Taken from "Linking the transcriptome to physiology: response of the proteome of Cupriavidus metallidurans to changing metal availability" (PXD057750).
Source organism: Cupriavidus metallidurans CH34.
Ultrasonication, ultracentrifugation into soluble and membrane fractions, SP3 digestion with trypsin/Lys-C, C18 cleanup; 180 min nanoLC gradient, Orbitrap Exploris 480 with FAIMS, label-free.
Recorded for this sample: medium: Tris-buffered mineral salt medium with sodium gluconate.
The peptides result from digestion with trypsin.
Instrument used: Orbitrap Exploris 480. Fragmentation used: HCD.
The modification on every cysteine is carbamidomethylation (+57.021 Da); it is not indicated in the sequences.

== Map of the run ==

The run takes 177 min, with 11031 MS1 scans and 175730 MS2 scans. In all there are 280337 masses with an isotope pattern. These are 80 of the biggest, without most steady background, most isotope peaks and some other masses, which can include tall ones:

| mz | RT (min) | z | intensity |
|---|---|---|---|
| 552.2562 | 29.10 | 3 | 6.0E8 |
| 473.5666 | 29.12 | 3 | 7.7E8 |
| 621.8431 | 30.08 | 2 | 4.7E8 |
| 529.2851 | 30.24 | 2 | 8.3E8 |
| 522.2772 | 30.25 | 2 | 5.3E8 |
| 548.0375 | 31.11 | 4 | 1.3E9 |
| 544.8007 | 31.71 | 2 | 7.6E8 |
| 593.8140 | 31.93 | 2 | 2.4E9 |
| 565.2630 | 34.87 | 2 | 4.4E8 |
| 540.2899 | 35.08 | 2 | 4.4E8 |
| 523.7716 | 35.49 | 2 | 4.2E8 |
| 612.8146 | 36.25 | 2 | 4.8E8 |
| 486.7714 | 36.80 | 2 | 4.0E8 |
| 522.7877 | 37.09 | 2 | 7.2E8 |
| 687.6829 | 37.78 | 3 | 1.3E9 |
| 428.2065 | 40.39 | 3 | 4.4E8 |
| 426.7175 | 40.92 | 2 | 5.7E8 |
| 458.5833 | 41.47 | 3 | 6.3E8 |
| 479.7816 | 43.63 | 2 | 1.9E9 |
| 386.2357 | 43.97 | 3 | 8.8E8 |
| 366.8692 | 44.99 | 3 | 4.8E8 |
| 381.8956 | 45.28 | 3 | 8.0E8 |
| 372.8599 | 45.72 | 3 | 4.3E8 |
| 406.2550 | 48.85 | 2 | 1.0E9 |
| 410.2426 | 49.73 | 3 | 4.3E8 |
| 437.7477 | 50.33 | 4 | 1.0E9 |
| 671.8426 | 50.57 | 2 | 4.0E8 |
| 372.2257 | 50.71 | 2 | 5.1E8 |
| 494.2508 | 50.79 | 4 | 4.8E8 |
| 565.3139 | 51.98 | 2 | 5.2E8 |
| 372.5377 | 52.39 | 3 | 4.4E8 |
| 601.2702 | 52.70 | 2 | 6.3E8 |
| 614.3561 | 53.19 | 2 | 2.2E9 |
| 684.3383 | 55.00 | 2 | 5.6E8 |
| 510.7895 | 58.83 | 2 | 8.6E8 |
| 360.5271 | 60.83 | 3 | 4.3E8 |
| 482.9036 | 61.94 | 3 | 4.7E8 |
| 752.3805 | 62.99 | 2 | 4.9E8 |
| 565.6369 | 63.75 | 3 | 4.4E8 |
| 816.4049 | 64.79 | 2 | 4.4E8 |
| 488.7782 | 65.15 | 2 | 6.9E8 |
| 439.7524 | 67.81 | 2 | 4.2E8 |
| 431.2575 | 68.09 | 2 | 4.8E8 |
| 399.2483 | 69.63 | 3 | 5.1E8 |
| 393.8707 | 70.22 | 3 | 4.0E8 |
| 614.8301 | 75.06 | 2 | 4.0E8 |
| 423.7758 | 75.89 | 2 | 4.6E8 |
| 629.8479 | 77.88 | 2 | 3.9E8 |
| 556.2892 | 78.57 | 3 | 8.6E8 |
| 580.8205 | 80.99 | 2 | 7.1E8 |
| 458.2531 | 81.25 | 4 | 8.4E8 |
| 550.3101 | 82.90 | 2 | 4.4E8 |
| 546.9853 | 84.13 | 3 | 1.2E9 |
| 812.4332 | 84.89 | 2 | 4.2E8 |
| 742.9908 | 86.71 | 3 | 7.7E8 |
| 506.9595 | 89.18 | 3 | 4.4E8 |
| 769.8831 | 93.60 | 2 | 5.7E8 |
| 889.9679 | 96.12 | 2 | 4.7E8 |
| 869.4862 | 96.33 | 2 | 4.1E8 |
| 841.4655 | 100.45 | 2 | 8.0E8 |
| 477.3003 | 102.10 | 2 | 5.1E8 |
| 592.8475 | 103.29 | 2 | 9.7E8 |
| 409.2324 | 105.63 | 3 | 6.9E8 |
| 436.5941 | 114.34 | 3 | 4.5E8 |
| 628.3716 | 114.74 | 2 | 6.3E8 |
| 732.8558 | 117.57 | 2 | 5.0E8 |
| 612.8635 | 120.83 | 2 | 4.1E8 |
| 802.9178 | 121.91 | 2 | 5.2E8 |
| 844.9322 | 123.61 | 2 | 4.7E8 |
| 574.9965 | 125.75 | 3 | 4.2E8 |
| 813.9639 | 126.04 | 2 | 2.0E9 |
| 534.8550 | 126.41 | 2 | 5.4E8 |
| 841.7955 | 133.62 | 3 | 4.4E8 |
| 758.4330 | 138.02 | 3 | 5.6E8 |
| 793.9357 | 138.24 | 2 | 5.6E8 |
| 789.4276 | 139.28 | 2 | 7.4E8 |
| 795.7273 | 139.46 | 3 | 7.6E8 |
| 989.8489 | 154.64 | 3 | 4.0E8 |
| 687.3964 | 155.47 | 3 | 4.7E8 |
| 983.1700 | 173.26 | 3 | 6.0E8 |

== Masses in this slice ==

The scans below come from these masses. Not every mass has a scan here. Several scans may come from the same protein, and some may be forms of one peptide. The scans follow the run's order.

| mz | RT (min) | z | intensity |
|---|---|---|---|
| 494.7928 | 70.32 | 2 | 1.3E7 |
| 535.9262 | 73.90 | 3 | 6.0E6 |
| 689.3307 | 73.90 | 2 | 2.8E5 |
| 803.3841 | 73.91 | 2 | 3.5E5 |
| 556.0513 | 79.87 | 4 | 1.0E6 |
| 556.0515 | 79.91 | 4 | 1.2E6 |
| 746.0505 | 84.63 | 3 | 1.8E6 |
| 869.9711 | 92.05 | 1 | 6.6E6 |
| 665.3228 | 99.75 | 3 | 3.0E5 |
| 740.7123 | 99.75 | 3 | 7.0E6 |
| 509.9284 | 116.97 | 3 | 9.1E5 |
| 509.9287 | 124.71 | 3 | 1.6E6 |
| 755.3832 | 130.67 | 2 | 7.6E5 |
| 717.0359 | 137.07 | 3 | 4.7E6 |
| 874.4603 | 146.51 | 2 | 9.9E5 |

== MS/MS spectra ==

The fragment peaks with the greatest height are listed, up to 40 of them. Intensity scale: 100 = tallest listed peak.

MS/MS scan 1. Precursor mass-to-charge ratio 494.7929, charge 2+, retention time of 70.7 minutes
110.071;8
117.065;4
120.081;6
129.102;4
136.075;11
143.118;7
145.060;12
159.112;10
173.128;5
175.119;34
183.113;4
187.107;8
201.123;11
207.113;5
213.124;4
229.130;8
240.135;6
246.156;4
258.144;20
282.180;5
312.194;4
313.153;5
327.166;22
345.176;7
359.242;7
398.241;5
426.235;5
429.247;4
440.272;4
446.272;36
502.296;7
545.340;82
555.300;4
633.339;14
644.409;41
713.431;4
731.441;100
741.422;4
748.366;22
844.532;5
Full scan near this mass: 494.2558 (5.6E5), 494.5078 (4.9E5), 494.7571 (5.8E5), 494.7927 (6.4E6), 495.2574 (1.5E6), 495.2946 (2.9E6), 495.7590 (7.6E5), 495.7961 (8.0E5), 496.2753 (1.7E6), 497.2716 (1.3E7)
Fragment matches:
| m/z | ion |
|---|---|
| 175.119 | y1 +R |
| 246.156 | y2 +A |
| 359.242 | y3 +L |
| 446.272 | y4 +S |
| 545.340 | y5 +V |
| 644.409 | y6 +V |
| 731.441 | y7 +S |
| 844.532 | y8 +L |
| 145.060 | b2 +SG |
| 258.144 | b3 +L |
| 345.176 | b4 +S |
| 229.130 | y2-NH3 |
| 429.247 | y4-NH3 |
| 713.431 | y7-H2O |
| 240.135 | b3-H2O |
| 327.166 | b4-H2O |
| 426.235 | b5-H2O |
| 117.065 | a2 |
| 159.112 | internal SV-CO |
| 173.128 | internal LS-CO |
| 183.113 | internal LS-H2O |
| 187.107 | internal SV |
| 201.123 | internal LS |
Call: SGLSVVSLAR 0.99
Source protein: Peptidyl-tRNA hydrolase (pth, Q1LRQ3)

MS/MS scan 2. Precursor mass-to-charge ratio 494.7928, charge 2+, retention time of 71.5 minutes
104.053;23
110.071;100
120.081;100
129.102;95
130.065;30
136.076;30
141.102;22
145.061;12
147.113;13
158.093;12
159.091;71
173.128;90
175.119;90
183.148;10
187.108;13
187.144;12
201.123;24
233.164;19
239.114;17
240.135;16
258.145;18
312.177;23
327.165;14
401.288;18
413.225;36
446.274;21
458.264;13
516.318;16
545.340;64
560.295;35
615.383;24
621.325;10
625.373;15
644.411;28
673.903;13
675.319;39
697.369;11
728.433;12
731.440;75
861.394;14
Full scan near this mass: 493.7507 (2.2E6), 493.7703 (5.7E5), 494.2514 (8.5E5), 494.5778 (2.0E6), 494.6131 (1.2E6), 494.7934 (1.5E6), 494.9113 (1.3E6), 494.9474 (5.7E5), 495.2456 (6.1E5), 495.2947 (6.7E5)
Same precursor as scan 1. Shared peaks include scan 1's b2, b3, y1, y4, y5, y6 and y7.
Fragment matches:
| m/z | ion |
|---|---|
| 175.119 | y1 +R |
| 446.274 | y4 +SLA |
| 545.340 | y5 +V |
| 644.411 | y6 +V |
| 731.440 | y7 +S |
| 145.061 | b2 +SG |
| 258.145 | b3 +L |
| 158.093 | y1-NH3 |
| 240.135 | b3-H2O |
| 327.165 | b4-H2O |
Call: SGLSVVSLAR 0.99
Source protein: Peptidyl-tRNA hydrolase (pth, Q1LRQ3)

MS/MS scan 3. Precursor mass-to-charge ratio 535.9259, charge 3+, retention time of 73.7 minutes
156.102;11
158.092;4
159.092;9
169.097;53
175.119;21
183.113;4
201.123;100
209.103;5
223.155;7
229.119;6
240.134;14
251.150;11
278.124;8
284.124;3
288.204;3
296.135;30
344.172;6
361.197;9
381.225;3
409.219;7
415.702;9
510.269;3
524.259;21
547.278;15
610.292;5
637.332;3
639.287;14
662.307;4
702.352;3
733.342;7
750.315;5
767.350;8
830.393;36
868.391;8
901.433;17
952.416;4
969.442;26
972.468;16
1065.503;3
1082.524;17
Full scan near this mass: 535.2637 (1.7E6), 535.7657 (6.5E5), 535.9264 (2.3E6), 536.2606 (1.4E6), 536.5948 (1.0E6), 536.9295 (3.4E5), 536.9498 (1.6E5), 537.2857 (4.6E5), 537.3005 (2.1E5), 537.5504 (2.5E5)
Fragment matches:
| m/z | ion |
|---|---|
| 175.119 | y1 +R |
| 361.197 | y2 +W |
| 524.259 | y3 +Y |
| 639.287 | y4 +D |
| 767.350 | y5 +Q |
| 868.391 | y6 +T |
| 969.442 | y7 +T |
| 610.292 | y9(2+) +HL |
| 229.119 | b2 +DI |
| 637.332 | b6 |
| 1082.524 | b10 |
| 158.092 | y1-NH3 |
| 344.172 | y2-NH3 |
| 750.315 | y5-NH3 |
| 952.416 | y7-NH3 |
| 1065.503 | b10-NH3 |
| 201.123 | a2 |
| 209.103 | internal AH |
| 223.155 | internal HL-CO |
| 251.150 | internal HL |
| 278.124 | internal SAH-H2O |
| 296.135 | internal SAH |
| 409.219 | internal ISAH |
| 159.092 | immonium W |
Call: DISAHLTTQDYWR 0.99
Source protein: Peptidyl-tRNA hydrolase (pth, Q1LRQ3)

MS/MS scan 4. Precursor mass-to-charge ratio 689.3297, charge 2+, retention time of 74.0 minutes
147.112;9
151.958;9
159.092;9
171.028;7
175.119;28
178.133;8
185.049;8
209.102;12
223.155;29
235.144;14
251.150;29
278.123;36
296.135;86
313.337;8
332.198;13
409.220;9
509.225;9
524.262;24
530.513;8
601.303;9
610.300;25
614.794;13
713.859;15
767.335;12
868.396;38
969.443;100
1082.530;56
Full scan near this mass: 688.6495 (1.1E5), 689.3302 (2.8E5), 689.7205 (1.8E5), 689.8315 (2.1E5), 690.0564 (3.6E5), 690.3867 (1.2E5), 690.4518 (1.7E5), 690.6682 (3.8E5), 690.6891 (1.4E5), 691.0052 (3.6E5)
Relative to scan 3, the neutral mass is about 228.11 Da lighter. The two peak together, so the shorter may have broken off the longer in the ion source. Shared peaks include scan 3's y1, y3, y6, y7 and y9(2+). Shifted by that mass: that scan's b6 to 409.220 (b4 here).
Fragment matches:
| m/z | ion |
|---|---|
| 175.119 | y1 +R |
| 524.262 | y3 +YW |
| 868.396 | y6 +TQD |
| 969.443 | y7 +T |
| 1082.530 | y8 +L |
| 610.300 | y9(2+) +H |
| 296.135 | b3 +SAH |
| 409.220 | b4 +L |
| 278.123 | b3-H2O |
| 209.102 | internal AH |
| 223.155 | internal HL-CO |
| 251.150 | internal HL |
| 159.092 | immonium W |
Call: SAHLTTQDYWR 0.99
Source protein: Peptidyl-tRNA hydrolase (pth, Q1LRQ3)

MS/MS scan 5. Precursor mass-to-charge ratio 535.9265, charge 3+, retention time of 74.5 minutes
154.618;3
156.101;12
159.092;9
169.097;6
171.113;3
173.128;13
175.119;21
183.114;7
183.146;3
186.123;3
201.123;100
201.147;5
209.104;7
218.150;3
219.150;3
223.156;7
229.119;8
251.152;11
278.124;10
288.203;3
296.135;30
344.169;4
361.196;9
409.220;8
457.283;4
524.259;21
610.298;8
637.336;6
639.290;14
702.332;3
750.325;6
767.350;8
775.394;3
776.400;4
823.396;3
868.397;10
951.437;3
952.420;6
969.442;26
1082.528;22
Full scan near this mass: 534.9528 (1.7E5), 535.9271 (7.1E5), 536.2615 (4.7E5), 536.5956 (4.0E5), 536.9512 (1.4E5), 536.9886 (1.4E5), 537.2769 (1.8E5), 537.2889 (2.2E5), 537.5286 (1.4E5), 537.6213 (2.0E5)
Same precursor as scan 3. Shared peaks include that scan's y1, y2, y3, y4, y5, y6, y7 and y9(2+).
Fragment matches:
| m/z | ion |
|---|---|
| 175.119 | y1 +R |
| 361.196 | y2 +W |
| 524.259 | y3 +Y |
| 639.290 | y4 +D |
| 767.350 | y5 +Q |
| 868.397 | y6 +T |
| 969.442 | y7 +T |
| 610.298 | y9(2+) +HL |
| 229.119 | b2 +DI |
| 637.336 | b6 |
| 1082.528 | b10 |
| 344.169 | y2-NH3 |
| 750.325 | y5-NH3 |
| 951.437 | y7-H2O |
| 952.420 | y7-NH3 |
| 201.123 | a2 |
| 209.104 | internal AH |
| 223.156 | internal HL-CO |
| 251.152 | internal HL |
| 278.124 | internal SAH-H2O |
| 296.135 | internal SAH |
| 409.220 | internal ISAH |
| 159.092 | immonium W |
Call: DISAHLTTQDYWR 0.99
Source protein: Peptidyl-tRNA hydrolase (pth, Q1LRQ3)

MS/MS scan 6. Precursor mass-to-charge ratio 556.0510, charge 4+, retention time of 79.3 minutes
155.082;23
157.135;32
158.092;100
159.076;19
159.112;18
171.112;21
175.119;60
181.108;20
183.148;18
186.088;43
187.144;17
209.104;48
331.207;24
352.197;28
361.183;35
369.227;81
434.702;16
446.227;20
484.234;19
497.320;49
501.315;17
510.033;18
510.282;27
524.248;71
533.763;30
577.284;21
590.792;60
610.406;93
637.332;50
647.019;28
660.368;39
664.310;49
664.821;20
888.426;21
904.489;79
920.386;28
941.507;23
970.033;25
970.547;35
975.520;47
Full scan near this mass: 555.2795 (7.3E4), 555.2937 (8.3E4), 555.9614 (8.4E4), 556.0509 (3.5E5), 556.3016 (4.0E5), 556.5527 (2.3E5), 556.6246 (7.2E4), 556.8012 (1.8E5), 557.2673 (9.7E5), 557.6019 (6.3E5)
Fragment matches:
| m/z | ion |
|---|---|
| 175.119 | y1 +R |
| 369.227 | y3 +PP |
| 497.320 | y4 +K |
| 610.406 | y5 +L |
| 941.507 | y18(2+) |
| 970.033 | y19(2+) +G |
| 647.019 | y19(3+) |
| 186.088 | b2 +NA |
| 975.520 | b20(2+) |
| 352.197 | y3-NH3 |
| 904.489 | y17-NH3(2+) |
| 158.092 | a2 |
| 155.082 | internal PG |
Call: NAPGGAAGGREDVVNFVLKPPR 0.90
Source protein: Peptidyl-tRNA hydrolase (pth, Q1LRQ3)

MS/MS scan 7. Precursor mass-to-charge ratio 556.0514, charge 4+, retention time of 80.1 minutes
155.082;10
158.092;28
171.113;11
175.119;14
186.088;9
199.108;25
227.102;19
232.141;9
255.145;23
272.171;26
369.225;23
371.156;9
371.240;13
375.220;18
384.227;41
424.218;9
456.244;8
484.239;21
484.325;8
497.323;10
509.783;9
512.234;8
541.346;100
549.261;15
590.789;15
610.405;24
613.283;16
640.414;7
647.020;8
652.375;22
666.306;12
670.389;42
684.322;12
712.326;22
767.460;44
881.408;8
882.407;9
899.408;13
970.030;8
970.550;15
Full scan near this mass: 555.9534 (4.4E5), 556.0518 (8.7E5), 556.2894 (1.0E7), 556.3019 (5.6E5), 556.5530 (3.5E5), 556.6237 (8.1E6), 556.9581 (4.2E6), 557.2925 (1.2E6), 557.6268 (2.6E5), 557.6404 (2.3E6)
Same precursor as scan 6. Recurring here: that scan's b2, y1, y3, y4, y5, y19(2+) and y19(3+).
Fragment matches:
| m/z | ion |
|---|---|
| 175.119 | y1 +R |
| 272.171 | y2 +P |
| 369.225 | y3 +P |
| 497.323 | y4 +K |
| 610.405 | y5 +L |
| 970.030 | y19(2+) |
| 647.020 | y19(3+) |
| 509.783 | y20(4+) +P |
| 186.088 | b2 +NA |
| 158.092 | a2 |
| 255.145 | a3 |
Call: NAPGGAAGGREDVVNFVLKPPR 0.90
Source protein: Peptidyl-tRNA hydrolase (pth, Q1LRQ3)

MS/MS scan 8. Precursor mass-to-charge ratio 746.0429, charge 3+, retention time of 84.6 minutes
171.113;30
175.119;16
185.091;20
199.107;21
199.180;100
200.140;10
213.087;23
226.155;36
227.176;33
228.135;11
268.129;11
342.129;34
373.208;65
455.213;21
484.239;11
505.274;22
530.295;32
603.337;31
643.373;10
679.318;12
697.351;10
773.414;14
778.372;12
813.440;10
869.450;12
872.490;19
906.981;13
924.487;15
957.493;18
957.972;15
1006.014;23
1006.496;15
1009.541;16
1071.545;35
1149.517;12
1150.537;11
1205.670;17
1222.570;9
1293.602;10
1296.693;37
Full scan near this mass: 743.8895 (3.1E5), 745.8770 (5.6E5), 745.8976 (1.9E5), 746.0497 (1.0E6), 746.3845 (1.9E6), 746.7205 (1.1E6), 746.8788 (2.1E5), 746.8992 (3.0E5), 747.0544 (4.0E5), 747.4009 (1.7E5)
Fragment matches:
| m/z | ion |
|---|---|
| 530.295 | y6 |
| 643.373 | y7 +L |
| 1149.517 | y11 |
| 679.318 | y13(2+) +AH |
| 778.372 | y15(2+) +VV |
| 227.176 | b2 +IL |
| 200.140 | y2-H2O |
| 1222.570 | y12-CH4SO |
| 199.180 | a2 |
| 342.129 | internal PDE |
| 455.213 | internal LPDE |
Call: ILPDEIVVAHDEM(ox)DLPAGSAK 0.90
Source protein: Peptidyl-tRNA hydrolase (pth, Q1LRQ3)

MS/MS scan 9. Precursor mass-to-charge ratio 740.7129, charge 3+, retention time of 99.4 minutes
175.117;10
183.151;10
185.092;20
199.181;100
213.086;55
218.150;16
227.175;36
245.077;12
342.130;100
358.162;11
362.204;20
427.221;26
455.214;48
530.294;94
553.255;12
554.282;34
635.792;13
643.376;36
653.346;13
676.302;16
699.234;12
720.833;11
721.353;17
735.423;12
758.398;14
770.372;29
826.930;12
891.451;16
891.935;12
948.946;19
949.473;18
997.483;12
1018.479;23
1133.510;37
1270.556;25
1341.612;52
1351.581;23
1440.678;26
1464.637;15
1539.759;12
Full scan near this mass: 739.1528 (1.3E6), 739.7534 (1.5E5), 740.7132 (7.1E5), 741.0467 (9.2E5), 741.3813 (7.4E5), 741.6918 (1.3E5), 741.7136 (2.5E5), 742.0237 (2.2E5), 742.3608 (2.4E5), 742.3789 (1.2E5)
Relative to scan 8, this peptide measures about 15.99 Da lighter. Recurring here: that scan's b2, y6 and y7. Shifted by that mass, divided by the ion's charge: that scan's y11 to 1133.510, y15(2+) to 770.372.
Fragment matches:
| m/z | ion |
|---|---|
| 218.150 | y2 +AK |
| 362.204 | y4 +GS |
| 530.294 | y6 +PA |
| 643.376 | y7 +L |
| 758.398 | y8 +D |
| 1018.479 | y10 +EM |
| 1133.510 | y11 +D |
| 1270.556 | y12 +H |
| 635.792 | y12(2+) |
| 1341.612 | y13 +A |
| 1440.678 | y14 +V |
| 720.833 | y14(2+) |
| 1539.759 | y15 +V |
| 770.372 | y15(2+) |
| 826.930 | y16(2+) +I |
| 891.451 | y17(2+) +E |
| 948.946 | y18(2+) +D |
| 997.483 | y19(2+) +P |
| 227.175 | b2 +IL |
| 949.473 | b18-H2O(2+) |
| 199.181 | a2 |
| 185.092 | internal PD-CO |
| 213.086 | internal PD |
| 245.077 | internal DE |
| 342.130 | internal PDE |
| 358.162 | internal DEI |
| 455.214 | internal LPDE |
| 554.282 | internal PDEIV |
| 653.346 | internal PDEIVV |
Call: ILPDEIVVAHDEMDLPAGSAK 0.99
Source protein: Peptidyl-tRNA hydrolase (pth, Q1LRQ3)

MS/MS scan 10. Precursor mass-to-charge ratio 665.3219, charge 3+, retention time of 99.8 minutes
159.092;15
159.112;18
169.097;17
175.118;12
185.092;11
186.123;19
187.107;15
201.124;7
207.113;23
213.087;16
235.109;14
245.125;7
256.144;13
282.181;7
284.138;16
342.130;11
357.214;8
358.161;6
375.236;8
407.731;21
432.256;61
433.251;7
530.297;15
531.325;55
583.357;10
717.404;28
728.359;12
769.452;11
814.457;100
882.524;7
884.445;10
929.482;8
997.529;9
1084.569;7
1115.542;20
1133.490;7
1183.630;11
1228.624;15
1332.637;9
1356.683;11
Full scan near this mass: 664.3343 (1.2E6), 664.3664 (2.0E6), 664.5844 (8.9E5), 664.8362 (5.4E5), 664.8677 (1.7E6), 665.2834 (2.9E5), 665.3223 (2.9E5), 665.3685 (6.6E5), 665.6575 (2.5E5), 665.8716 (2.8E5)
Fragment matches:
| m/z | ion |
|---|---|
| 530.297 | y6 |
| 213.087 | b2 +PD |
| 342.130 | b3 +E |
| 201.124 | y2-NH3 |
| 185.092 | a2 |
Call: PDEIVVAHDEMDLPAGSAK 0.45 / something else 0.55
Source protein: Peptidyl-tRNA hydrolase (pth, Q1LRQ3), if the peptide is right

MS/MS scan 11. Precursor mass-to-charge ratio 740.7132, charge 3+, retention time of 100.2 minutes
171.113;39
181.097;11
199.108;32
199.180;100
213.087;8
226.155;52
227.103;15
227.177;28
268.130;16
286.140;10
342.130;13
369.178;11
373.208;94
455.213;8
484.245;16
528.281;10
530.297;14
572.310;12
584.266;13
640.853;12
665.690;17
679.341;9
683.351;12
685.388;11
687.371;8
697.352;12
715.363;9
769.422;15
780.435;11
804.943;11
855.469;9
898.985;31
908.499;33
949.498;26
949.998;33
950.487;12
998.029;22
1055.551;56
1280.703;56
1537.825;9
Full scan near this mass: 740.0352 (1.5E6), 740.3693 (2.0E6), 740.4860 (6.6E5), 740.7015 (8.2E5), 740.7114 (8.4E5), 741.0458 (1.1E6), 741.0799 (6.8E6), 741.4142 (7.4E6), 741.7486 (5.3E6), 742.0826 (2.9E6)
Fragment matches:
| m/z | ion |
|---|---|
| 530.297 | y6 |
| 227.177 | b2 +IL |
| 780.435 | b7 |
| 199.180 | a2 |
Call: ILPDEIVVAHDEMDLPAGSAK 0.60 / something else 0.40
Source protein: Peptidyl-tRNA hydrolase (pth, Q1LRQ3), if the peptide is right
Further peaks fit a co-eluting peptide: LLPTSTAGSLPKPSWLAQPEK (3+), giving y3 373.208, y6 685.388, y9 1055.551, y11 1280.703

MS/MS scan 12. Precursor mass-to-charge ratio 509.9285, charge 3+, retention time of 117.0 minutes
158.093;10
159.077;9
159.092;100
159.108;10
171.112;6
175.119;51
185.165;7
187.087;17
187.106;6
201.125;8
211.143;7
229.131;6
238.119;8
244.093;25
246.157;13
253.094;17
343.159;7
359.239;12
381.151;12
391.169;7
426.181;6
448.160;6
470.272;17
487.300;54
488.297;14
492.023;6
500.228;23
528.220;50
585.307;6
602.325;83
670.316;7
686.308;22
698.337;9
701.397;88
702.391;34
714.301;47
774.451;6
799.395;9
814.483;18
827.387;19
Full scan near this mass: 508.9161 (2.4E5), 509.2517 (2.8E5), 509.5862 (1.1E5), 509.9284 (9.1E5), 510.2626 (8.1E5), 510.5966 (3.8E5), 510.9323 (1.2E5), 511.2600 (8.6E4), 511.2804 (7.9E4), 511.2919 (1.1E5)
Fragment matches:
| m/z | ion |
|---|---|
| 175.119 | y1 +R |
| 246.157 | y2 +A |
| 359.239 | y3 +L |
| 487.300 | y4 +Q |
| 602.325 | y5 +D |
| 701.397 | y6 +V |
| 814.483 | y7 +L |
| 253.094 | b2 +HN(deam) |
| 381.151 | b4 +AG |
| 528.220 | b5 +F |
| 714.301 | b6 +W |
| 827.387 | b7 +L |
| 158.093 | y1-NH3 |
| 229.131 | y2-NH3 |
| 470.272 | y4-NH3 |
| 585.307 | y5-NH3 |
| 500.228 | a5 |
| 686.308 | a6 |
| 799.395 | a7 |
| 244.093 | internal DQ |
| 159.092 | immonium W |
Call: HN(deam)AGFWLVDQLAR 0.98
Source protein: Peptidyl-tRNA hydrolase (pth, Q1LRQ3)

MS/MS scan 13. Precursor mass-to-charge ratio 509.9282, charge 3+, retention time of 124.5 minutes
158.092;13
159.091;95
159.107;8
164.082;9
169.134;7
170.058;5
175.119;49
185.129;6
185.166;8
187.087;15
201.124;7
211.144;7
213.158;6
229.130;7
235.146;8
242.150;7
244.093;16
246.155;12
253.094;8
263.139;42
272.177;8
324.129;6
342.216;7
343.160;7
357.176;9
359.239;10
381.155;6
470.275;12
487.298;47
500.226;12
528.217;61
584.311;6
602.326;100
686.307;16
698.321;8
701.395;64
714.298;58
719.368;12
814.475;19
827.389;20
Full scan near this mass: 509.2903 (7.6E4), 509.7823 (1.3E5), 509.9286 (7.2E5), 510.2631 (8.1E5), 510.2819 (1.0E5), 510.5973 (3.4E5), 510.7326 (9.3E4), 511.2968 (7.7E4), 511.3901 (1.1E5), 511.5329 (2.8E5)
The same precursor as scan 12, but 8 min later. The peaks in common include scan 12's b7, y1, y2, y3, y4, y5, y6 and y7.
Fragment matches:
| m/z | ion |
|---|---|
| 175.119 | y1 +R |
| 246.155 | y2 +A |
| 359.239 | y3 +L |
| 487.298 | y4 +Q |
| 602.326 | y5 +D |
| 701.395 | y6 +V |
| 814.475 | y7 +L |
| 253.094 | b2 +HN(deam) |
| 324.129 | b3 +A |
| 381.155 | b4 +G |
| 528.217 | b5 +F |
| 714.298 | b6 +W |
| 827.389 | b7 +L |
| 158.092 | y1-NH3 |
| 229.130 | y2-NH3 |
| 342.216 | y3-NH3 |
| 470.275 | y4-NH3 |
| 584.311 | y5-H2O |
| 500.226 | a5 |
| 686.307 | a6 |
| 185.129 | internal LA |
| 185.166 | internal LV-CO |
| 213.158 | internal LV |
| 242.150 | internal QL |
| 244.093 | internal DQ |
| 343.160 | internal VDQ |
| 357.176 | internal DQL |
| 159.091 | immonium W |
Call: HN(deam)AGFWLVDQLAR 0.98
Source protein: Peptidyl-tRNA hydrolase (pth, Q1LRQ3)

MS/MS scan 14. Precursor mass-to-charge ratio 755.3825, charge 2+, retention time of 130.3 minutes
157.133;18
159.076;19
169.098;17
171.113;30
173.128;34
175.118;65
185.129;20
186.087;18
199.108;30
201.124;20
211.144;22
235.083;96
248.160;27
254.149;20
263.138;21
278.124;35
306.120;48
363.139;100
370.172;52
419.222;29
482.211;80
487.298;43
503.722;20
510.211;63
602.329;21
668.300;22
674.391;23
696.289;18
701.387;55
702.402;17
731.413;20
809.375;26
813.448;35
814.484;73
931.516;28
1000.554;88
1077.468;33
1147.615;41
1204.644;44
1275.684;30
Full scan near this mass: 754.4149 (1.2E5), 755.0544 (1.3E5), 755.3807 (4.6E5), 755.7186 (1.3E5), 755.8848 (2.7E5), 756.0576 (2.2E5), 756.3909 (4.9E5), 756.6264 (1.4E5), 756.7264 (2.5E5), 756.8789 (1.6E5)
Relative to scan 13, the neutral mass is about 18.01 Da lighter. The peaks in common include scan 13's y1, y4, y5, y6 and y7. Moved by the same mass: scan 13's b2 to 235.083, b3 to 306.120, b4 to 363.139, b5 to 510.211, b6 to 696.289.
Fragment matches:
| m/z | ion |
|---|---|
| 175.118 | y1 +R |
| 487.298 | y4 +QLA |
| 602.329 | y5 +D |
| 701.387 | y6 +V |
| 814.484 | y7 +L |
| 1000.554 | y8 +W |
| 1147.615 | y9 +F |
| 1204.644 | y10 +G |
| 1275.684 | y11 +A |
| 235.083 | b2 +HN(-nh3) |
| 306.120 | b3 +A |
| 363.139 | b4 +G |
| 510.211 | b5 +F |
| 696.289 | b6 +W |
| 809.375 | b7 +L |
| 503.722 | b9-NH3(2+) |
| 278.124 | a3 |
| 482.211 | a5 |
| 157.133 | internal LA-CO |
| 185.129 | internal LA |
Call: HN(-nh3)AGFWLVDQLAR 0.75 / something else 0.25
Source protein: Peptidyl-tRNA hydrolase (pth, Q1LRQ3), if the peptide is right

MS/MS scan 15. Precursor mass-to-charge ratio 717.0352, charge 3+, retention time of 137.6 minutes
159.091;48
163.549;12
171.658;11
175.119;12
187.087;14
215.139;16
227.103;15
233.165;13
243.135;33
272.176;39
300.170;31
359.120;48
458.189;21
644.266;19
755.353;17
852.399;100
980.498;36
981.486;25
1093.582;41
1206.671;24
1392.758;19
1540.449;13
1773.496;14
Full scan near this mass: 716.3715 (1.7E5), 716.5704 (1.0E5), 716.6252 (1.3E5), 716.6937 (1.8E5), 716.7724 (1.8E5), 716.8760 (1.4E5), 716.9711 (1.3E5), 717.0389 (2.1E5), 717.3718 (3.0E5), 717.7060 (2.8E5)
Fragment matches:
| m/z | ion |
|---|---|
| 175.119 | y1 +R |
| 755.353 | y6 |
| 852.399 | y7 +P |
| 980.498 | y8 +K |
| 1093.582 | y9 +L |
| 1206.671 | y10 +L |
| 1392.758 | y11 +W |
| 300.170 | b2 +LW |
| 272.176 | a2 |
| 359.120 | internal DQD |
| 458.189 | internal DQDV |
| 159.091 | immonium W |
Call: LWDQDVWLLKPSTFMNR 0.99
Source protein: Peptidyl-tRNA hydrolase (pth, Q1LRQ3)

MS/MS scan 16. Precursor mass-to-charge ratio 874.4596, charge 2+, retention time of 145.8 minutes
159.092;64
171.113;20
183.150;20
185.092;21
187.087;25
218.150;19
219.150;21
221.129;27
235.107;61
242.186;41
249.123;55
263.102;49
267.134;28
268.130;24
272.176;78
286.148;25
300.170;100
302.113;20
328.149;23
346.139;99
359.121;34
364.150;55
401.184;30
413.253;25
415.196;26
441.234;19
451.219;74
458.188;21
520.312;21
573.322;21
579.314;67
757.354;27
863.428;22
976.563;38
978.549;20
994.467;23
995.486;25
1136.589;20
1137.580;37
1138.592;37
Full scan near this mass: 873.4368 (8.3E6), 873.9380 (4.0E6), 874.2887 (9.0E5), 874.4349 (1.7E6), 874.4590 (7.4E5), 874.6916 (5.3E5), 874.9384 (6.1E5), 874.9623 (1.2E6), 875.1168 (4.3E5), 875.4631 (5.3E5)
Compared with scan 15, this peptide measures about 401.18 Da lighter. The peaks in common include scan 15's b2. Shifted by that mass: scan 15's y7 to 451.219 (y4 here), y8 to 579.314 (y5 here).
Fragment matches:
| m/z | ion |
|---|---|
| 267.134 | y2 +TF |
| 451.219 | y4 +PS |
| 579.314 | y5 +K |
| 300.170 | b2 +LW |
| 415.196 | b3 +D |
| 757.354 | b6 +QDV |
| 249.123 | y2-H2O |
| 272.176 | a2 |
| 359.121 | internal DQD |
| 401.184 | internal DVW |
| 413.253 | internal WLL |
| 458.188 | internal DQDV |
| 159.092 | immonium W |
Call: LWDQDVWLLKPSTF 0.75 / something else 0.25
Source protein: Peptidyl-tRNA hydrolase (pth, Q1LRQ3), if the peptide is right

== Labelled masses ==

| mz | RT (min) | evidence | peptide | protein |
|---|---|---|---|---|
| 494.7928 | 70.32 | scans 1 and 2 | SGLSVVSLAR | pth |
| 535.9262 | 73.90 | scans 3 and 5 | DISAHLTTQDYWR | pth |
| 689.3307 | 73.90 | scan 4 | SAHLTTQDYWR | pth |
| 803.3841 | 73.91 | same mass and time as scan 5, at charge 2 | DISAHLTTQDYWR | pth |
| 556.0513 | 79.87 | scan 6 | NAPGGAAGGREDVVNFVLKPPR | pth |
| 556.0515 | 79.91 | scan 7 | NAPGGAAGGREDVVNFVLKPPR | pth |
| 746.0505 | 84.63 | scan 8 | ILPDEIVVAHDEM(ox)DLPAGSAK | pth |
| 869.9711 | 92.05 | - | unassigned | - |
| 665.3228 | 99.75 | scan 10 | PDEIVVAHDEMDLPAGSAK (only a guess) | pth, if the peptide is right |
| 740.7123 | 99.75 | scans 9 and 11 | ILPDEIVVAHDEMDLPAGSAK | pth |
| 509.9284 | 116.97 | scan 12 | HN(deam)AGFWLVDQLAR | pth |
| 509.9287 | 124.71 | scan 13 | HN(deam)AGFWLVDQLAR | pth |
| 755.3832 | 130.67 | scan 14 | HN(-nh3)AGFWLVDQLAR (uncertain) | pth, if the peptide is right |
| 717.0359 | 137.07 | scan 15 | LWDQDVWLLKPSTFMNR | pth |
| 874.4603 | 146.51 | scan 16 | LWDQDVWLLKPSTF (uncertain) | pth, if the peptide is right |

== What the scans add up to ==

- Scans 1, 2, 3, 4, 5, 6, 7, 8, 9, 12, 13 and 15: 7 peptides of Peptidyl-tRNA hydrolase (pth, Q1LRQ3). These scans cover residues 20-32, 53-79, 83-103, 118-130 and 140-161 of its 198 residues. Scans 10, 11, 14 and 16 may belong here too.